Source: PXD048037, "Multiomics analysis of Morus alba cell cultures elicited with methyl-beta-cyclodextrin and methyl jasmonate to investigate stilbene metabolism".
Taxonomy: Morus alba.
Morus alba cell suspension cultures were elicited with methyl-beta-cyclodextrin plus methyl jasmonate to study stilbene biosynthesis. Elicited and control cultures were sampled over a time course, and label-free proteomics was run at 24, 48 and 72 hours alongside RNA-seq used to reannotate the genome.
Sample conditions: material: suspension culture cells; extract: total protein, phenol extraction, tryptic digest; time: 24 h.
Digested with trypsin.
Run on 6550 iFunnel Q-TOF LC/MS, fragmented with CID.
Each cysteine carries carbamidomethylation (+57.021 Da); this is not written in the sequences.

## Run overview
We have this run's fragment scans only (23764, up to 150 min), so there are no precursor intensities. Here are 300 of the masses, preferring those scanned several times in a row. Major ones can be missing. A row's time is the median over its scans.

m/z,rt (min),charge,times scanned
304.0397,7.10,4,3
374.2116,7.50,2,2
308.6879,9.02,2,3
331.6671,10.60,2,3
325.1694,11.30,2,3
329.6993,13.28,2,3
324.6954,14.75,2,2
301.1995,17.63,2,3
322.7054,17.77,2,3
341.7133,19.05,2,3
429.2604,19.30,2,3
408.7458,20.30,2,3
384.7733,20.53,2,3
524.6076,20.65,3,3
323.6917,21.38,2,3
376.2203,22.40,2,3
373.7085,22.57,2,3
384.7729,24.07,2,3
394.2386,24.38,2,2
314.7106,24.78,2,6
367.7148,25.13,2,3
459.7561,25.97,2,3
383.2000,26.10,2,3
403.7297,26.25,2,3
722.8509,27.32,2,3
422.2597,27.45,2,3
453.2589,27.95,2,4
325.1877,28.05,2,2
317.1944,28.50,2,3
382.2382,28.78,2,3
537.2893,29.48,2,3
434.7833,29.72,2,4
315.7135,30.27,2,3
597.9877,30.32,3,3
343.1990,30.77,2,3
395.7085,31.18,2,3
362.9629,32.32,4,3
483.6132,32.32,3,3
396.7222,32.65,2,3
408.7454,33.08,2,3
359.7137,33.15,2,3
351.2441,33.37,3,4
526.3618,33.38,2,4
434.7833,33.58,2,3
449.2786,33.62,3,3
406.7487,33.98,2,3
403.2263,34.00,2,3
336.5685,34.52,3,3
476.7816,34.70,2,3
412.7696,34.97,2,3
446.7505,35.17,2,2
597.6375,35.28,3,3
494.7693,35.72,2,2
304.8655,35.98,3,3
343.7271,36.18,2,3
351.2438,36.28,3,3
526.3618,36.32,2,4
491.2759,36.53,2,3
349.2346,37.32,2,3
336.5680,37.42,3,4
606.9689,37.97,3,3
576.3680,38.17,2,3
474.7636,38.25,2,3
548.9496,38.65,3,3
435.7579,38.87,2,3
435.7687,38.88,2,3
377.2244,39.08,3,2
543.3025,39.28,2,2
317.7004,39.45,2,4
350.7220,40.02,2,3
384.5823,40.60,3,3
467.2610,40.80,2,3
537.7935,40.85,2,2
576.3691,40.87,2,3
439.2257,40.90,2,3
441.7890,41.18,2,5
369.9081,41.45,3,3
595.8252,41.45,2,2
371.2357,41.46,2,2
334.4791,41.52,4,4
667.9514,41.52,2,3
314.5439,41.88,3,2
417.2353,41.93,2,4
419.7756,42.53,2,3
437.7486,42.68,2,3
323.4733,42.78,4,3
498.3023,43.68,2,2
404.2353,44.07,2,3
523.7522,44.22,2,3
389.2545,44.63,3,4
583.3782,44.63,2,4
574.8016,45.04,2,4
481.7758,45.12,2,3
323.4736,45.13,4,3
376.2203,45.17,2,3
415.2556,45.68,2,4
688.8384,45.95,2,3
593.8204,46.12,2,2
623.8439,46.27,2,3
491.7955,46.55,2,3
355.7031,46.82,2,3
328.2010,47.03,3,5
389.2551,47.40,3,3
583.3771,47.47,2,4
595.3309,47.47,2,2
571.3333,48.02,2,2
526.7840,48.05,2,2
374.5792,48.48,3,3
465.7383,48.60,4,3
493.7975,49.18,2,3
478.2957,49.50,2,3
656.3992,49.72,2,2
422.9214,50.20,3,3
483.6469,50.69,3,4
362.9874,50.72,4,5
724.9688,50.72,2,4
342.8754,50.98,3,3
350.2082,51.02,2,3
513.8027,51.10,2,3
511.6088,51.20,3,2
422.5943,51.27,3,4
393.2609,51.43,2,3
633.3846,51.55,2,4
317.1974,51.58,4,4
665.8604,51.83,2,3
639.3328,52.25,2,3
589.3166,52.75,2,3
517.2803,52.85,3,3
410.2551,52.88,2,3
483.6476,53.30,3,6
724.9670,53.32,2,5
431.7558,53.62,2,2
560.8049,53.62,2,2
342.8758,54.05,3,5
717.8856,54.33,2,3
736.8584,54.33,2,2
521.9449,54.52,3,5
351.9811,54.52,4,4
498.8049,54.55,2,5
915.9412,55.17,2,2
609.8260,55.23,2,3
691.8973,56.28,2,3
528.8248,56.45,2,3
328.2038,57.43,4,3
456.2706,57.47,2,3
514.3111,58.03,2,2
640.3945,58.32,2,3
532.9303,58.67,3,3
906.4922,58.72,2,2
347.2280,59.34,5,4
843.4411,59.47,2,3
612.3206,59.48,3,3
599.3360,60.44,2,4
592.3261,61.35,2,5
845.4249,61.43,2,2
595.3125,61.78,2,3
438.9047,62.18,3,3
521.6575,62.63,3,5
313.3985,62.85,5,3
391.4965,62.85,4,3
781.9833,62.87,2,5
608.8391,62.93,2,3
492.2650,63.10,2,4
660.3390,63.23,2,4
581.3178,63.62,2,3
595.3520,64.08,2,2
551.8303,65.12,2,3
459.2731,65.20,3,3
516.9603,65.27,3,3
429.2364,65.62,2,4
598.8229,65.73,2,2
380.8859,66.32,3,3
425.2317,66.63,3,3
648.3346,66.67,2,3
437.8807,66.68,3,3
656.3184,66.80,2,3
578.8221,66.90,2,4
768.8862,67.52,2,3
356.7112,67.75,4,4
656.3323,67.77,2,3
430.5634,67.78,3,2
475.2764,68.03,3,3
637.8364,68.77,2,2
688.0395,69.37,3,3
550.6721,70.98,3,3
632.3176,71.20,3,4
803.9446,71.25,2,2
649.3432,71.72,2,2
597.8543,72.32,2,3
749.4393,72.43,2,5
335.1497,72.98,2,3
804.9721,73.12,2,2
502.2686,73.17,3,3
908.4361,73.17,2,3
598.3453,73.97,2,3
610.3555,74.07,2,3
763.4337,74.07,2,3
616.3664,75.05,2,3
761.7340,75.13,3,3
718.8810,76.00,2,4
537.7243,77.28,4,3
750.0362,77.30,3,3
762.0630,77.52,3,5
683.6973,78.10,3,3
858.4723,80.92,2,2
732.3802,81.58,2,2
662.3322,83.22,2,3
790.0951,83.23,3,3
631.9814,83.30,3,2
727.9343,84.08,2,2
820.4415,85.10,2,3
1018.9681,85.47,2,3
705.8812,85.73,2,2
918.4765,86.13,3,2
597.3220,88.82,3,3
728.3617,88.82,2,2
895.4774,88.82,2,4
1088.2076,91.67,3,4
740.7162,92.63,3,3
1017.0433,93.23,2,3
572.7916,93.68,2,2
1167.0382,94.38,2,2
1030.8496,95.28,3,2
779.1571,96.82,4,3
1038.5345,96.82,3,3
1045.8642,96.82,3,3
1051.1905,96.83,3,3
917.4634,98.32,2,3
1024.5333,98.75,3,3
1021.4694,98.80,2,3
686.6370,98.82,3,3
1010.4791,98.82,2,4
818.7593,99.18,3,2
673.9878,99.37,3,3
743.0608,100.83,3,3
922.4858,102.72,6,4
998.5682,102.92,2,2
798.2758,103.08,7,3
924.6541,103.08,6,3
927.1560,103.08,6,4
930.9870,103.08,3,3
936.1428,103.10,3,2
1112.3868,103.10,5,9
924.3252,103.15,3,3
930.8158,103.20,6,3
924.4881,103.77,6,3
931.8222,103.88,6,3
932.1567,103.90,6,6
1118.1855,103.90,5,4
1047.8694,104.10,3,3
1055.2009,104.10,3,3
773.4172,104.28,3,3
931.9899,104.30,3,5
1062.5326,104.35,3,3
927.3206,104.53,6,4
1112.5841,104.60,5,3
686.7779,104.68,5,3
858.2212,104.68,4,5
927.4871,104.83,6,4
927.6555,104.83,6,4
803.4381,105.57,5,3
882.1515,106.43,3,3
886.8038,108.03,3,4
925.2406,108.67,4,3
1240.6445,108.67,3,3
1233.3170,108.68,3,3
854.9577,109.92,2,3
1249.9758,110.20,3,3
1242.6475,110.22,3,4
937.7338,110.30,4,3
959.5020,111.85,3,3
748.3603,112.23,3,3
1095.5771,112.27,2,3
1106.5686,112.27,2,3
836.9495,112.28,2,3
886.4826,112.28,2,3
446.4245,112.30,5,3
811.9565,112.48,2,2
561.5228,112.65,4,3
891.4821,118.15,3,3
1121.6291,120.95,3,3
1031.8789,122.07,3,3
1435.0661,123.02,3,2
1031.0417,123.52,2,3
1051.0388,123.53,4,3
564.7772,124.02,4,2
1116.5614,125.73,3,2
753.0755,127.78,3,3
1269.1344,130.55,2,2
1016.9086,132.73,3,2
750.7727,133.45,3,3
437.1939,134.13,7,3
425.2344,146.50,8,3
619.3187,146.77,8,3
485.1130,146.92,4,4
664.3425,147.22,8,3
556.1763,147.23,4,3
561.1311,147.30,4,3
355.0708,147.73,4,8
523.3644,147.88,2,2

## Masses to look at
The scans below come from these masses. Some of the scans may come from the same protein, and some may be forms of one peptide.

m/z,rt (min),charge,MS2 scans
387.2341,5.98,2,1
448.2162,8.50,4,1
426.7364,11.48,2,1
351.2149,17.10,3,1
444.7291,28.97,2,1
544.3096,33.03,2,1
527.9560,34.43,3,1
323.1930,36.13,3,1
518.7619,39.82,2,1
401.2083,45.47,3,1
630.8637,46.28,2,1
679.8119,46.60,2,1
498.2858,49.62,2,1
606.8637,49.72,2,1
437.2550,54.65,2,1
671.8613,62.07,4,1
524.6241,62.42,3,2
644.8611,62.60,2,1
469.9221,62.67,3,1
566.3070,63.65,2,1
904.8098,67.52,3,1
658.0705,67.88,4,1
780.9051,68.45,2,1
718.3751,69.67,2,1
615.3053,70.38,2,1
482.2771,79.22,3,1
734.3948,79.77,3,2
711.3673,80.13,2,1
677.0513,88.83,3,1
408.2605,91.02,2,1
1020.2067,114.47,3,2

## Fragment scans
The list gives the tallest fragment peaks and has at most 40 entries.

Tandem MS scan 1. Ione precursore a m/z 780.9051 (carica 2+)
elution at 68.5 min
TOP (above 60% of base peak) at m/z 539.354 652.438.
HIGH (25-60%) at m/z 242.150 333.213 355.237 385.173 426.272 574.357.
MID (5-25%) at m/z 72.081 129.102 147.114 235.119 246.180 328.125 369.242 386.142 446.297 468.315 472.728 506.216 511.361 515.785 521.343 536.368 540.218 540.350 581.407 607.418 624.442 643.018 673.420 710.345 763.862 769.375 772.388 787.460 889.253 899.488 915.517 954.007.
Putative peptide: (+27.99)-IENFNQNVGALSVK 0.90
Peak identities: 72.081 (V immonium), 129.102 (y1-H2O), 147.114 (y1), 242.150 (int. GAL), 246.180 (y2), 333.213 (y3), 385.173 (b3), 446.297 (y4), 574.357 (y6), 673.420 (y7), 772.388 (p-NH3^2), 787.460 (y8), 915.517 (y9)

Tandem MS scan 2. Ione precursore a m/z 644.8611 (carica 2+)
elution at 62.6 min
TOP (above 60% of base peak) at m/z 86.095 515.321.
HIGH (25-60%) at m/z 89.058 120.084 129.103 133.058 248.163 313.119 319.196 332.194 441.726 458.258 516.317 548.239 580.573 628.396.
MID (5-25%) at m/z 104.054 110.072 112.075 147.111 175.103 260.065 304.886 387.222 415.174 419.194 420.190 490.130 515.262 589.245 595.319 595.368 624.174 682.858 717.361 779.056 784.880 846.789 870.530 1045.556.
Putative peptide: (+27.99)-FKDEIIPVATK 0.90
Peak identities: 86.095 (L/I immonium), 129.103 (y1-H2O), 147.111 (y1), 248.163 (y2), 319.196 (y3), 419.194 (b3), 515.321 (y5), 548.239 (b4), 628.396 (y6), 870.530 (y8)

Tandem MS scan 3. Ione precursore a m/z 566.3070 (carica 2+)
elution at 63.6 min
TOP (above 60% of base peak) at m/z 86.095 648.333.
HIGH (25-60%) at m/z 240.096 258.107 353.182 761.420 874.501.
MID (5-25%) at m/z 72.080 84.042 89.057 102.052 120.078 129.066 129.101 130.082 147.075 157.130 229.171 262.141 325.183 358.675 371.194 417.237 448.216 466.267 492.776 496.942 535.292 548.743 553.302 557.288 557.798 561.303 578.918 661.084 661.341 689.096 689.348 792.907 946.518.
Putative peptide: EQILSIWDK 0.99
Peak identities: 86.095 (L/I immonium), 129.101 (y1-H2O), 240.096 (b2-H2O), 258.107 (b2), 262.141 (y2), 353.182 (b3-H2O), 371.194 (b3), 448.216 (y3), 466.267 (b4-H2O), 492.776 (y8-H2O^2), 553.302 (b5-H2O), 557.798 (p-NH3^2), 561.303 (y4), 648.333 (y5), 761.420 (y6), 874.501 (y7)

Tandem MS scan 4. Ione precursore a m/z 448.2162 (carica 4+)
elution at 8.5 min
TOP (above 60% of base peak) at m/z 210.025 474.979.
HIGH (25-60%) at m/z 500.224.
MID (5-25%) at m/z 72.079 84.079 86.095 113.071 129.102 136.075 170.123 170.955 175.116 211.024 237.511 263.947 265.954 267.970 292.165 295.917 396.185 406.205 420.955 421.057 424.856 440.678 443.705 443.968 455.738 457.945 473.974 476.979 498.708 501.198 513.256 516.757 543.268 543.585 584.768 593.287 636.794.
Putative peptide: YKPESCDVQAHKGDR 0.99
Peak identities: 72.079 (V immonium), 84.079 (K-NH3 immonium), 136.075 (Y immonium), 175.116 (y1), 292.165 (b2), 406.205 (y7^2), 424.856 (y11^3), 440.678 (b7^2), 443.705 (p-H2O^4), 455.738 (y8^2), 500.224 (y13^3), 513.256 (y9^2), 584.768 (y10-NH3^2), 593.287 (y10^2), 636.794 (y11^2)

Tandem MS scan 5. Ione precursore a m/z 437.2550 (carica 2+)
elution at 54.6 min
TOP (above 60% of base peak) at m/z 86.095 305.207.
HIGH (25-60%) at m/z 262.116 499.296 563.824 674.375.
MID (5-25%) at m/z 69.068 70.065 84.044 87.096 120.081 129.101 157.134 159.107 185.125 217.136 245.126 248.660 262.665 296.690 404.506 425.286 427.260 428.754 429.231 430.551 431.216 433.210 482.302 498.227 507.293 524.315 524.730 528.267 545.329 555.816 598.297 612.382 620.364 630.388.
Putative peptide: none found

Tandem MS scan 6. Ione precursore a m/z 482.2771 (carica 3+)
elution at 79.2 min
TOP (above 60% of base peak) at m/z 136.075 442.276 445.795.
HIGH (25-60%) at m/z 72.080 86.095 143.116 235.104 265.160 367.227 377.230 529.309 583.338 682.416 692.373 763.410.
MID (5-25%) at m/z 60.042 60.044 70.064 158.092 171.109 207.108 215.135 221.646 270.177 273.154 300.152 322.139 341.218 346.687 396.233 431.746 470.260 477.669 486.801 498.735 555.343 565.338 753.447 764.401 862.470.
Putative peptide: ELGIGIVAYSPLGR 0.99
Peak identities: 60.044 (S immonium), 70.064 (P immonium), 72.080 (V immonium), 86.095 (L/I immonium), 136.075 (Y immonium), 158.092 (y1-NH3), 215.135 (a2), 221.646 (y4^2), 265.160 (y5^2), 300.152 (b3), 322.139 (int. AYS), 341.218 (int. LGIG), 346.687 (y6^2), 431.746 (y8^2), 442.276 (y4), 470.260 (b5), 529.309 (y5), 565.338 (b6-H2O), 583.338 (b6), 682.416 (b7), 692.373 (y6), 753.447 (b8), 763.410 (y7), 862.470 (y8)

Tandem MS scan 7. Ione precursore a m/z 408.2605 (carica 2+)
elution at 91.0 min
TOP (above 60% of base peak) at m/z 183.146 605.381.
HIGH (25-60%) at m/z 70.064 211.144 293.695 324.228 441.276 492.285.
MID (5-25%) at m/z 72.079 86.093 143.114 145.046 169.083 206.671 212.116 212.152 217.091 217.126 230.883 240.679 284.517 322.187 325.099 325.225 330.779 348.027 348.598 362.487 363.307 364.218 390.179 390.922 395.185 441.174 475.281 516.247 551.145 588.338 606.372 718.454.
Putative peptide: PILGIFR 0.90
Peak identities: 70.064 (P immonium), 183.146 (a2), 211.144 (b2), 322.187 (y2), 324.228 (b3), 492.285 (y4), 605.381 (y5), 718.454 (y6)

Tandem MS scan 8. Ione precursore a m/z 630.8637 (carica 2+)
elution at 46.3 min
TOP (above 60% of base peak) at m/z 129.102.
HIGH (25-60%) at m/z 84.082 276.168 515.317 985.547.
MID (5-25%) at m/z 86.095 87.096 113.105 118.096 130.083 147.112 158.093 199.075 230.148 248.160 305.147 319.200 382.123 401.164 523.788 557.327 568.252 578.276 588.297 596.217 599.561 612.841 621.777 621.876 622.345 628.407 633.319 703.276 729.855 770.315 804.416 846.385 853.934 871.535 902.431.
Relative to scan 2, the neutral mass is about 27.99 Da lighter. Shared peaks include that scan's y1, y2, y3, y5 and y6.
Putative peptide: FKDEIIPVATK 0.99
Peak identities: 84.082 (K-NH3 immonium), 86.095 (L/I immonium), 129.102 (y1-H2O), 147.112 (y1), 230.148 (y2-H2O), 248.160 (y2), 276.168 (b2), 319.200 (y3), 515.317 (y5), 557.327 (y10^2), 622.345 (p-NH3^2), 628.407 (y6), 633.319 (b5), 985.547 (y9)

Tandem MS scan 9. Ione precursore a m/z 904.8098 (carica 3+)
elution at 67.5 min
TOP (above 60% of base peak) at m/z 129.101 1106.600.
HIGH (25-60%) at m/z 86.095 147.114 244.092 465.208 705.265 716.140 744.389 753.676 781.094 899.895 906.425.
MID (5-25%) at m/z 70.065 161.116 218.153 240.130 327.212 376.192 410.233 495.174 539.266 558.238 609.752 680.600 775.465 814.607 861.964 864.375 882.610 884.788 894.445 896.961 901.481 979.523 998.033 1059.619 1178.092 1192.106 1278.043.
Putative peptide: (+27.99)-TGGEKPVTISVDDGIRPNTTLSDLAK 0.30
Peak identities: 70.065 (P immonium), 86.095 (L/I immonium), 147.114 (y1), 218.153 (y2), 244.092 (b3), 894.445 (b9-NH3), 901.481 (y17^2), 1106.600 (y21^2)

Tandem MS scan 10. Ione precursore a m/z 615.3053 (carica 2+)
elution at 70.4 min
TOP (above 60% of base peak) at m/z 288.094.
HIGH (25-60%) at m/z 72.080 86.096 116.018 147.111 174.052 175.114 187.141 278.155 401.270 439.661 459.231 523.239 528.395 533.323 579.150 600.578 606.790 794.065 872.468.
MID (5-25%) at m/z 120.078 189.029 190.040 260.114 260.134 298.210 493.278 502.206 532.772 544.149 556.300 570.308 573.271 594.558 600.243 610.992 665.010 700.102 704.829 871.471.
Putative peptide: (+27.99)-CVATLLHEMK 0.25
Peak identities: 72.080 (V immonium), 86.096 (L/I immonium), 147.111 (y1), 278.155 (y2), 493.278 (int. LLHE), 573.271 (b5), 606.790 (p-NH3^2), 871.471 (y7)

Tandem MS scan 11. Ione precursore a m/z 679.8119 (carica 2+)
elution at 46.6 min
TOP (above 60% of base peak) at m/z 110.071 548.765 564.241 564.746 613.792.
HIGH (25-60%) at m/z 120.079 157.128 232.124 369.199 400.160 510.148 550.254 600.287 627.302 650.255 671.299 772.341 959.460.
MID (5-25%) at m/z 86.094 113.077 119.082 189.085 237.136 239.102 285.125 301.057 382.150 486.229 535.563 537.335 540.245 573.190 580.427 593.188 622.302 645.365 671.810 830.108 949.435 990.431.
Putative peptide: DFHGSVEAFHVN 0.99
Peak identities: 110.071 (H immonium), 120.079 (F immonium), 237.136 (int. HV), 382.150 (b3-H2O), 400.160 (b3), 540.245 (y10-NH3^2), 548.765 (y10^2), 564.241 (b10^2), 564.746 (b10^2+i), 613.792 (b11^2), 622.302 (y11^2), 671.299 (p-NH3^2), 772.341 (b7), 959.460 (y9), 990.431 (b9)

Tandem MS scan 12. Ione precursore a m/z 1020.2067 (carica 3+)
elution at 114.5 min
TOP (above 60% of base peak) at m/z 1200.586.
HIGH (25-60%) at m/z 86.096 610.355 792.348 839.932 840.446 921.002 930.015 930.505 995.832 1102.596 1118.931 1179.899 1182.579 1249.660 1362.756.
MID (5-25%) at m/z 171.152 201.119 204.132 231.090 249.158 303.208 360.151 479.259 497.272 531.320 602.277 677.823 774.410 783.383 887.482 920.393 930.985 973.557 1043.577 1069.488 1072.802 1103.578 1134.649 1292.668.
Putative peptide: LGYGEQGSPPTIPGGATLIFETELVEVVGK 0.90
Peak identities: 86.096 (L/I immonium), 204.132 (y2), 303.208 (y3), 497.272 (int. PGGATL), 531.320 (y5), 792.348 (b8), 921.002 (y18-H2O^2), 930.015 (y18^2), 973.557 (y9), 1069.488 (b11-H2O), 1102.596 (y10), 1182.579 (b12-H2O), 1200.586 (b12), 1249.660 (y11), 1362.756 (y12)

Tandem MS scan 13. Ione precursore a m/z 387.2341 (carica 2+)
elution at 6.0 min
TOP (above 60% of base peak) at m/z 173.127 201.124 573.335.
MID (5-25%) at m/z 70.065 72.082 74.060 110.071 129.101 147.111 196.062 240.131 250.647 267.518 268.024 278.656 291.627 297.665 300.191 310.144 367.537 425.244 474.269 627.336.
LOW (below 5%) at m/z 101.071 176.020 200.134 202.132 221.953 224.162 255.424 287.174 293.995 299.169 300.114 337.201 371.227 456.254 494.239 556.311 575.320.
Putative peptide: TVVQAQK 0.50
Peak identities: 72.082 (V immonium), 74.060 (a1), 101.071 (Q immonium), 129.101 (y1-H2O), 147.111 (y1), 173.127 (a2), 201.124 (b2), 278.656 (y5-NH3^2), 287.174 (y5^2), 299.169 (int. VQA), 300.191 (b3), 456.254 (y4-H2O), 474.269 (y4), 556.311 (y5-NH3), 573.335 (y5), 627.336 (b6)

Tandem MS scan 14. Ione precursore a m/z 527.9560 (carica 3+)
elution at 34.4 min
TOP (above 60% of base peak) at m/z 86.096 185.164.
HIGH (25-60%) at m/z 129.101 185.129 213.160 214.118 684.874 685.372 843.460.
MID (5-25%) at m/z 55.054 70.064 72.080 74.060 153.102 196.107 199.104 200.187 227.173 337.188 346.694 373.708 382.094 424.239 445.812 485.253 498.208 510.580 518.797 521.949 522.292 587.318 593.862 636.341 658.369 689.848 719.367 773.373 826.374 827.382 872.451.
Putative peptide: unassigned

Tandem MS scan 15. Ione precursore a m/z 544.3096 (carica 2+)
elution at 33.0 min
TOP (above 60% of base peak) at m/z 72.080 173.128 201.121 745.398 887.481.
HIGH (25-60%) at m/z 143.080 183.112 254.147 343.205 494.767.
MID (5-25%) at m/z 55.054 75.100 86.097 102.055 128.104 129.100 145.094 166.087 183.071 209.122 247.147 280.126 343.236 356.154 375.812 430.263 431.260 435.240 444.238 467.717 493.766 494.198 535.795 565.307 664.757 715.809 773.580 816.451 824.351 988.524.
Putative peptide: VTAASDLSPVK 0.90
Peak identities: 72.080 (V immonium), 86.097 (L/I immonium), 129.100 (y1-H2O), 143.080 (int. AA), 173.128 (a2), 183.112 (b2-H2O), 201.121 (b2), 254.147 (b3-H2O), 343.236 (y3), 430.263 (y4), 435.240 (y9-H2O^2), 444.238 (y9^2), 494.767 (y10^2), 535.795 (p-NH3^2), 745.398 (y7), 816.451 (y8), 887.481 (y9), 988.524 (y10)

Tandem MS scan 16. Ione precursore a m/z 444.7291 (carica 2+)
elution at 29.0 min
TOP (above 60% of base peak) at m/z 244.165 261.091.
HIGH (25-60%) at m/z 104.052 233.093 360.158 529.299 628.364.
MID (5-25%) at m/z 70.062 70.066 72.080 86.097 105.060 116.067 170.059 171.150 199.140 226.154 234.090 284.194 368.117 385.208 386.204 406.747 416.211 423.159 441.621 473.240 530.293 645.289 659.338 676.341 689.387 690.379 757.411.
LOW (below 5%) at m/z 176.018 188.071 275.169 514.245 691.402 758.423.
Putative peptide: MEVIGDPK 0.99
Peak identities: 70.066 (P immonium), 72.080 (V immonium), 86.097 (L/I immonium), 104.052 (M immonium), 226.154 (y2-H2O), 233.093 (a2), 244.165 (y2), 261.091 (b2), 360.158 (b3), 385.208 (int. VIGD), 416.211 (y4), 473.240 (b4), 529.299 (y5), 628.364 (y6), 645.289 (b6), 757.411 (y7)

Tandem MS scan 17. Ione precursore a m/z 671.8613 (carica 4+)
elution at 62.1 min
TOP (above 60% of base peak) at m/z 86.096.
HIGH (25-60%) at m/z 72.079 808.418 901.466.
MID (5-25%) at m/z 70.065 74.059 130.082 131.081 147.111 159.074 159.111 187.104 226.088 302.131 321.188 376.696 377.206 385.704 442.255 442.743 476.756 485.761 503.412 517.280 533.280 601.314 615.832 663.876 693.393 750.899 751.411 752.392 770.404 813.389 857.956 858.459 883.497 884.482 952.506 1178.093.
Putative peptide: TGGEKPVTISVDDGIRPNTTLSDLAK 0.90
Peak identities: 70.065 (P immonium), 72.079 (V immonium), 74.059 (y1^2), 86.096 (L/I immonium), 131.081 (a2), 147.111 (y1), 159.074 (b2), 376.696 (b8-H2O^2), 385.704 (b8^2), 442.255 (b9^2), 476.756 (b10-H2O^2), 485.761 (b10^2), 601.314 (y17^3), 693.393 (y13^2), 750.899 (y14^2), 752.392 (b8-H2O), 770.404 (b8), 808.418 (y15^2), 857.956 (y16^2), 883.497 (b9), 901.466 (y17^2), 952.506 (b10-H2O)

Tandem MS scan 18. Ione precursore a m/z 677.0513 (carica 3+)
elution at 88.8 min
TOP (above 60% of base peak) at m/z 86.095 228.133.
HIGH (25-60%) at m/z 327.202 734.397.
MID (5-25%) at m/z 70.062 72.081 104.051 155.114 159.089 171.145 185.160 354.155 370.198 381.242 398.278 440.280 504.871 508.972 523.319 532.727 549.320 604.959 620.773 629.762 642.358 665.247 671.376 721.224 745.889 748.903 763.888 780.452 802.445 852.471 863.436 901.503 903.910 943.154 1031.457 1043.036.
Putative peptide: LNVVLSGAIWLEPDPIHR 0.90
Peak identities: 72.081 (V immonium), 86.095 (L/I immonium), 159.089 (W immonium), 228.133 (b2), 327.202 (b3), 671.376 (p-NH3^3), 734.397 (y6), 745.889 (y13^2), 802.445 (y14^2), 863.436 (y7), 901.503 (y16^2)

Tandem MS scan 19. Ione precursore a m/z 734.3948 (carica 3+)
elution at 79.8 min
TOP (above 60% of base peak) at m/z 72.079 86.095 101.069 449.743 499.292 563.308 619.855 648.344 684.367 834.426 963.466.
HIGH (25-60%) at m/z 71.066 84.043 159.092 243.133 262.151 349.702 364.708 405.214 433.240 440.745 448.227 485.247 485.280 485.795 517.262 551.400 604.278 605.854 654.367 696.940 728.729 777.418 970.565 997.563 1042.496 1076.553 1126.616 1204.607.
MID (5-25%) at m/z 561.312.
Putative peptide: AHAVHPITAVQLEWSLW(+15.99)AR 0.35
Peak identities: 72.079 (V immonium), 84.043 (E-H2O immonium), 86.095 (L/I immonium), 101.069 (Q immonium), 159.092 (W immonium), 243.133 (int. LE), 440.745 (b9-H2O^2), 448.227 (y3), 449.743 (b9^2), 499.292 (b10^2), 561.312 (y4), 563.308 (b11^2), 619.855 (b12^2), 648.344 (y5), 684.367 (b13^2), 728.729 (p-NH3^3), 777.418 (b14^2), 834.426 (y6), 963.466 (y7), 997.563 (b10), 1076.553 (y8), 1204.607 (y9)

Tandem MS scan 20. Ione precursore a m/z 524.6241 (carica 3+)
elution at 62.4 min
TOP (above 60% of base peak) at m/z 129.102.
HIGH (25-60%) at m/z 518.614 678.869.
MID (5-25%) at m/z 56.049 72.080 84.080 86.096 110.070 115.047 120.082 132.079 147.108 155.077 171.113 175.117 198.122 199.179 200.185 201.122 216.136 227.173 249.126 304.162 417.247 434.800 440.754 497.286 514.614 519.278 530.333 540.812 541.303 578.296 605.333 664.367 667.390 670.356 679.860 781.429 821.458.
Putative peptide: SKFESLVNHLIER 0.99
Peak identities: 72.080 (V immonium), 84.080 (K-NH3 immonium), 86.096 (L/I immonium), 110.070 (H immonium), 120.082 (F immonium), 175.117 (y1), 198.122 (b2-H2O), 201.122 (int. SL), 216.136 (b2), 304.162 (y2), 417.247 (y3), 440.754 (y7^2), 518.614 (p-H2O^3), 530.333 (y4), 540.812 (y9^2), 605.333 (y10^2), 667.390 (y5), 670.356 (y11-NH3^2), 678.869 (y11^2), 781.429 (y6)

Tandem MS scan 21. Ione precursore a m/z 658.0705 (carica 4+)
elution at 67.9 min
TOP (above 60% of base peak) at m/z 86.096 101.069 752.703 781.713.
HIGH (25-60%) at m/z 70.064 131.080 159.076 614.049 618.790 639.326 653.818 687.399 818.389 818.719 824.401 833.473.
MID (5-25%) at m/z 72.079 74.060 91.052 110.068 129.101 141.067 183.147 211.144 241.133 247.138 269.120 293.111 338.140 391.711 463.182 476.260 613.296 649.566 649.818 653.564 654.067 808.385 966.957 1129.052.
Putative peptide: GTQSPIIKDENCLCHLATGDMLR 0.60
Peak identities: 70.064 (P immonium), 74.060 (T immonium), 86.096 (L/I immonium), 131.080 (a2), 141.067 (b2-H2O), 159.076 (b2), 183.147 (int. PI-CO), 211.144 (int. PI), 653.564 (p-H2O^4), 653.818 (p-NH3^4), 654.067 (p-NH3^4+i), 752.703 (y19^3), 781.713 (y20^3), 824.401 (y21^3)

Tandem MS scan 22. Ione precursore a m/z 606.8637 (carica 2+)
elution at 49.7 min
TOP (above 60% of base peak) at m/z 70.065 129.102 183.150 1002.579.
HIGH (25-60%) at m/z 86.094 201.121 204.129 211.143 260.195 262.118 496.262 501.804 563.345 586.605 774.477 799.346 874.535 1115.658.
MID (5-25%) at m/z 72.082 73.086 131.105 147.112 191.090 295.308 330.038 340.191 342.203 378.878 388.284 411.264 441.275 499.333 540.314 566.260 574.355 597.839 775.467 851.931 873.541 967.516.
Putative peptide: PIEVTVGELKK 0.99
Peak identities: 70.065 (P immonium), 72.082 (V immonium), 86.094 (L/I immonium), 129.102 (y1-H2O), 147.112 (y1), 183.150 (a2), 211.143 (b2), 340.191 (b3), 342.203 (int. IEV), 499.333 (y4-H2O), 501.804 (y9^2), 574.355 (y5), 774.477 (y7), 873.541 (y8), 1002.579 (y9), 1115.658 (y10)

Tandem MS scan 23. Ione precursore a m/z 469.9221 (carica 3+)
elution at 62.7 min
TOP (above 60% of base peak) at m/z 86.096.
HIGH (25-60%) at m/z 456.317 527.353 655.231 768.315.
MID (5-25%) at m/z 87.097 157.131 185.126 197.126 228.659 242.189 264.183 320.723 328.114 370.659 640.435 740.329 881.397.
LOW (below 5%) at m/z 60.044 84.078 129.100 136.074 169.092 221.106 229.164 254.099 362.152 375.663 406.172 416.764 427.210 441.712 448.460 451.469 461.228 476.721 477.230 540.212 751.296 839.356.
Putative peptide: DTHADDLLAPVLK 0.90
Peak identities: 86.096 (L/I immonium), 87.097 (L/I immonium+i), 197.126 (int. PV), 228.659 (y4^2), 264.183 (y5^2), 320.723 (y6^2), 328.114 (b6^2), 456.317 (y4), 476.721 (b9^2), 527.353 (y5), 640.435 (y6), 655.231 (b6), 768.315 (b7), 881.397 (b8)

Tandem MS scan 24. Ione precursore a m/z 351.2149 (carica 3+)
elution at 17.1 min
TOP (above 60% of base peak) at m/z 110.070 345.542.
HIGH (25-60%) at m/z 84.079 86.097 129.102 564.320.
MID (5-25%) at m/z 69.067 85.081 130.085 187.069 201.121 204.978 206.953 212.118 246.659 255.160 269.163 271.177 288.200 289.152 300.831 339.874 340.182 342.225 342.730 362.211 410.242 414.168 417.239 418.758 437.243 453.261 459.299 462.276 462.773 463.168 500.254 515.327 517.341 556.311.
Putative peptide: KSLAHGGLIR 0.40
Peak identities: 84.079 (K-NH3 immonium), 85.081 (K-NH3 immonium+i), 86.097 (L/I immonium), 110.070 (H immonium), 201.121 (int. SL), 269.163 (b5^2), 271.177 (y2-NH3), 288.200 (y2), 345.542 (p-NH3^3), 362.211 (y7^2), 410.242 (y8-NH3^2), 418.758 (y8^2), 453.261 (y9-H2O^2), 462.276 (y9^2), 462.773 (y9^2+i), 515.327 (y5)

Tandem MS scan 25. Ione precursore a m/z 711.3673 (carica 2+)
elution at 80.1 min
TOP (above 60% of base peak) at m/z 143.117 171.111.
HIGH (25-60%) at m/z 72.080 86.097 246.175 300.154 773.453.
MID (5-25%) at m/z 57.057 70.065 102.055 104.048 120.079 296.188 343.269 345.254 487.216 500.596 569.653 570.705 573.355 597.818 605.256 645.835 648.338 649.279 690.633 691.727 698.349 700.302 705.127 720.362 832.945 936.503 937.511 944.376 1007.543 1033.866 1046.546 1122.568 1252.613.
Putative peptide: GIEDAYWELVVK 0.99
Peak identities: 72.080 (V immonium), 86.097 (L/I immonium), 102.055 (E immonium), 143.117 (a2), 171.111 (b2), 246.175 (y2), 300.154 (b3), 345.254 (y3), 649.279 (b6), 773.453 (y6), 936.503 (y7), 1007.543 (y8), 1122.568 (y9)

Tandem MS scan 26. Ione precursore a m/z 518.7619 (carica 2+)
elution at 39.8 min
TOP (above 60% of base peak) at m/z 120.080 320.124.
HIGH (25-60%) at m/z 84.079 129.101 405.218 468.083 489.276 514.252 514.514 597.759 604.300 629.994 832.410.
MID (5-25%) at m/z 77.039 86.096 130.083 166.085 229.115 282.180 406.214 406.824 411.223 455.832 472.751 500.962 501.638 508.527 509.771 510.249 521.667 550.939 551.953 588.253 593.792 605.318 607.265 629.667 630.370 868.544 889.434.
Putative peptide: FGDLDSNLR 0.90
Peak identities: 86.096 (L/I immonium), 120.080 (F immonium), 320.124 (b3), 489.276 (y4), 604.300 (y5), 832.410 (y7), 889.434 (y8)

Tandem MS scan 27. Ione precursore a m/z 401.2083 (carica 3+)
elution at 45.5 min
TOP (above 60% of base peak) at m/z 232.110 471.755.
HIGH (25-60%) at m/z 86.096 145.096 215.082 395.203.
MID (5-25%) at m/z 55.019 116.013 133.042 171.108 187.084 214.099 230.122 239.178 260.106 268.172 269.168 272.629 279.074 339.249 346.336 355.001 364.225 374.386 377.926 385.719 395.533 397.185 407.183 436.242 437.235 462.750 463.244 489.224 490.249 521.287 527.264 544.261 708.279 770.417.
Putative peptide: CVATLLHEMK 0.98
Peak identities: 86.096 (L/I immonium), 133.042 (a1), 232.110 (a2), 260.106 (b2), 272.629 (y4^2), 385.719 (y6^2), 395.203 (p-H2O^3), 395.533 (p-NH3^3), 436.242 (y7^2), 462.750 (y8-H2O^2), 463.244 (y8-NH3^2), 471.755 (y8^2), 521.287 (y9^2), 527.264 (b5-H2O), 544.261 (y4), 770.417 (y6)

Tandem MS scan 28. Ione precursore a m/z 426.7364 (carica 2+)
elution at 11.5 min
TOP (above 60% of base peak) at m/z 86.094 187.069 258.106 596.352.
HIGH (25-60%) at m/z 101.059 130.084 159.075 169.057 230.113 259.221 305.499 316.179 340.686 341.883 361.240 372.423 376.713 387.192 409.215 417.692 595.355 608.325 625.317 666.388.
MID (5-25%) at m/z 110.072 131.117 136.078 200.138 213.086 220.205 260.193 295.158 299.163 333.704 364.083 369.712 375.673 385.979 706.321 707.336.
Putative peptide: DAAPHLTK 0.60
Peak identities: 86.094 (L/I immonium), 110.072 (H immonium), 130.084 (y1-NH3), 159.075 (a2), 169.057 (b2-H2O), 187.069 (b2), 230.113 (a3), 258.106 (b3), 333.704 (y6^2), 361.240 (y3), 595.355 (y5), 666.388 (y6)

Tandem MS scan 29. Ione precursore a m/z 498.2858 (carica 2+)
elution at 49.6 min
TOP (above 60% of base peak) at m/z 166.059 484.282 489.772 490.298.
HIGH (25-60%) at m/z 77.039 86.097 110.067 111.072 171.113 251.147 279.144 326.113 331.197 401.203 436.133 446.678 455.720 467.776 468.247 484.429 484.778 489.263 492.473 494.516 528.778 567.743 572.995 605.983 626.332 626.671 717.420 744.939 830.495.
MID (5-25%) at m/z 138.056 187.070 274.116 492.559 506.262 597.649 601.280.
Putative peptide: (+27.99)-HLNITLTR 0.25
Peak identities: 86.097 (L/I immonium), 166.059 (b1), 251.147 (a2), 279.144 (b2), 489.772 (p-NH3^2), 490.298 (y4), 506.262 (b4), 717.420 (y6), 830.495 (y7)

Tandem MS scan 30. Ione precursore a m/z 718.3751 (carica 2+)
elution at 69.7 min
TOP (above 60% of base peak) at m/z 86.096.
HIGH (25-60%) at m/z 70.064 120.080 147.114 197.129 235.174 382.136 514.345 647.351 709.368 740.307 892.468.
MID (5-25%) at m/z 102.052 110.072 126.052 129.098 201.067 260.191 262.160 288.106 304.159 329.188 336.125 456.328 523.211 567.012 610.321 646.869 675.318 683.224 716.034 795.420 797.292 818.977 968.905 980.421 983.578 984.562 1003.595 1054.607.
Putative peptide: (+27.99)-DTHADDLLAPVLK 0.50; alternatively DT(+27.99)HADDLLAPVLK 0.20
Peak identities, taking the likeliest candidate: 70.064 (P immonium), 86.096 (L/I immonium), 110.072 (H immonium), 147.114 (y1), 382.136 (b3), 646.869 (y12^2), 683.224 (b6), 709.368 (p-H2O^2), 980.421 (b9), 983.578 (y9), 1054.607 (y10)

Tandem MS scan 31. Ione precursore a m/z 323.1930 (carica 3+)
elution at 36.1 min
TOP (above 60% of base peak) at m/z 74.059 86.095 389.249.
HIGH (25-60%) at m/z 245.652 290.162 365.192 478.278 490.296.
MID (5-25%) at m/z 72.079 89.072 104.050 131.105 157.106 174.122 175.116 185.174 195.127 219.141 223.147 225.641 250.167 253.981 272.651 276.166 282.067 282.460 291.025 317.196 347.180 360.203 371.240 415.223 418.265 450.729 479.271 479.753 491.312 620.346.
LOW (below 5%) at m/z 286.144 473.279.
Putative peptide: HLNITLTR 0.95
Peak identities: 74.059 (T immonium), 86.095 (L/I immonium), 157.106 (y1-H2O), 175.116 (y1), 195.127 (y3^2), 245.652 (y4^2), 276.166 (y2), 290.162 (b5^2), 347.180 (b3-H2O), 365.192 (b3), 371.240 (y3-H2O), 389.249 (y3), 478.278 (b4), 490.296 (y4)

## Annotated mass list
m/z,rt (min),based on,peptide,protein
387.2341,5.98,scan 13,TVVQAQK (only a guess),"adenylate kinase (W9RSI3), if the peptide is right"
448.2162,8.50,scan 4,YKPESCDVQAHKGDR,peptidylprolyl isomerase (W9RP68)
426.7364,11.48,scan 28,DAAPHLTK (uncertain),"Dehydrogenase/reductase SDR family member 4 (W9QX41), if the peptide is right"
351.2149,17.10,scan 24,KSLAHGGLIR (only a guess),"40S ribosomal protein S12 (W9R0I8), if the peptide is right"
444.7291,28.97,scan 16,MEVIGDPK,NADP-dependent oxidoreductase domain-containing protein (W9QJ44)
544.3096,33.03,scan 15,VTAASDLSPVK,Pectinesterase (W9QFI6)
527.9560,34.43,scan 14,unknown,-
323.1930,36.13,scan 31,HLNITLTR,"Heat shock 70 kDa protein, mitochondrial (W9SKK5)"
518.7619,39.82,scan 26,FGDLDSNLR,acetyl-CoA carboxytransferase (W9RPK5)
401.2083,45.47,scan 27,CVATLLHEMK,acetyl-CoA C-acyltransferase (W9RJR4)
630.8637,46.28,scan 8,FKDEIIPVATK,acetyl-CoA C-acyltransferase (W9RJR4)
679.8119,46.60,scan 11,DFHGSVEAFHVN,fructokinase (W9RP12)
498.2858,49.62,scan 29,(+27.99)-HLNITLTR (only a guess),"Heat shock 70 kDa protein, mitochondrial (W9SKK5), if the peptide is right"
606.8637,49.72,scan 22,PIEVTVGELKK,NADP-dependent oxidoreductase domain-containing protein (W9QJ44)
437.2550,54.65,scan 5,unknown,-
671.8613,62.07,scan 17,TGGEKPVTISVDDGIRPNTTLSDLAK,acetyl-CoA C-acyltransferase (W9RJR4)
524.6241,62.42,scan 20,SKFESLVNHLIER,"Heat shock 70 kDa protein, mitochondrial (W9SKK5)"
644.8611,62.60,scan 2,(+27.99)-FKDEIIPVATK,acetyl-CoA C-acyltransferase (W9RJR4)
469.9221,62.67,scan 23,DTHADDLLAPVLK,acetyl-CoA C-acyltransferase (W9RJR4)
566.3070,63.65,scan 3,EQILSIWDK,fructokinase (W9RP12)
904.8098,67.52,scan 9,(+27.99)-TGGEKPVTISVDDGIRPNTTLSDLAK (only a guess),"acetyl-CoA C-acyltransferase (W9RJR4), if the peptide is right"
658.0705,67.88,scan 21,GTQSPIIKDENCLCHLATGDMLR (uncertain),"adenylate kinase (W9RSI3), if the peptide is right"
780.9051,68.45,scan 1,(+27.99)-IENFNQNVGALSVK,NADP-dependent oxidoreductase domain-containing protein (W9QJ44)
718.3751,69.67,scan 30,(+27.99)-DTHADDLLAPVLK (uncertain),"acetyl-CoA C-acyltransferase (W9RJR4), if the peptide is right"
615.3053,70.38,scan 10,(+27.99)-CVATLLHEMK (only a guess),"acetyl-CoA C-acyltransferase (W9RJR4), if the peptide is right"
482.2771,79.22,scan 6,ELGIGIVAYSPLGR,NADP-dependent oxidoreductase domain-containing protein (W9QJ44)
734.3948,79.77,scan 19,AHAVHPITAVQLEWSLW(+15.99)AR (only a guess),"NADP-dependent oxidoreductase domain-containing protein (W9QJ44), if the peptide is right"
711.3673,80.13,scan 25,GIEDAYWELVVK,Uncharacterized protein (W9QU78)
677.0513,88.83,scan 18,LNVVLSGAIWLEPDPIHR,Intracellular protease 1 (W9S280)
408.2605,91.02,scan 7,PILGIFR,acetyl-CoA C-acyltransferase (W9RJR4)
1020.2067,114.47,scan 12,LGYGEQGSPPTIPGGATLIFETELVEVVGK,peptidylprolyl isomerase (W9RP68)

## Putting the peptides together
- Scans 1, 6, 16 and 22: 4 peptides of NADP-dependent oxidoreductase domain-containing protein (L484_022319, W9QJ44, Morus notabilis). These scans cover residues 100-107, 138-148, 201-214 and 289-302 of its 344 residues. Scan 19 may belong here too.
- Scans 2, 7, 8, 17, 23 and 27: 5 peptides of acetyl-CoA C-acyltransferase (L484_017921, W9RJR4, Morus notabilis). These scans cover residues 74-86, 236-246, 252-277, 317-323 and 404-413 of its 464 residues. Scans 9, 10 and 30 may belong here too.
- Scans 3 and 11: 2 peptides of fructokinase (L484_003616, W9RP12, Morus notabilis). These scans cover residues 190-198 and 249-260 of its 330 residues.
- Scans 4 and 12: 2 peptides of peptidylprolyl isomerase (L484_015820, W9RP68, Morus notabilis). These scans cover residues 38-52 and 111-140 of its 152 residues.
- Scans 20 and 31: 2 peptides of Heat shock 70 kDa protein, mitochondrial (L484_014800, W9SKK5, Morus notabilis). These scans cover residues 333-353 of its 669 residues. Scan 29 may belong here too.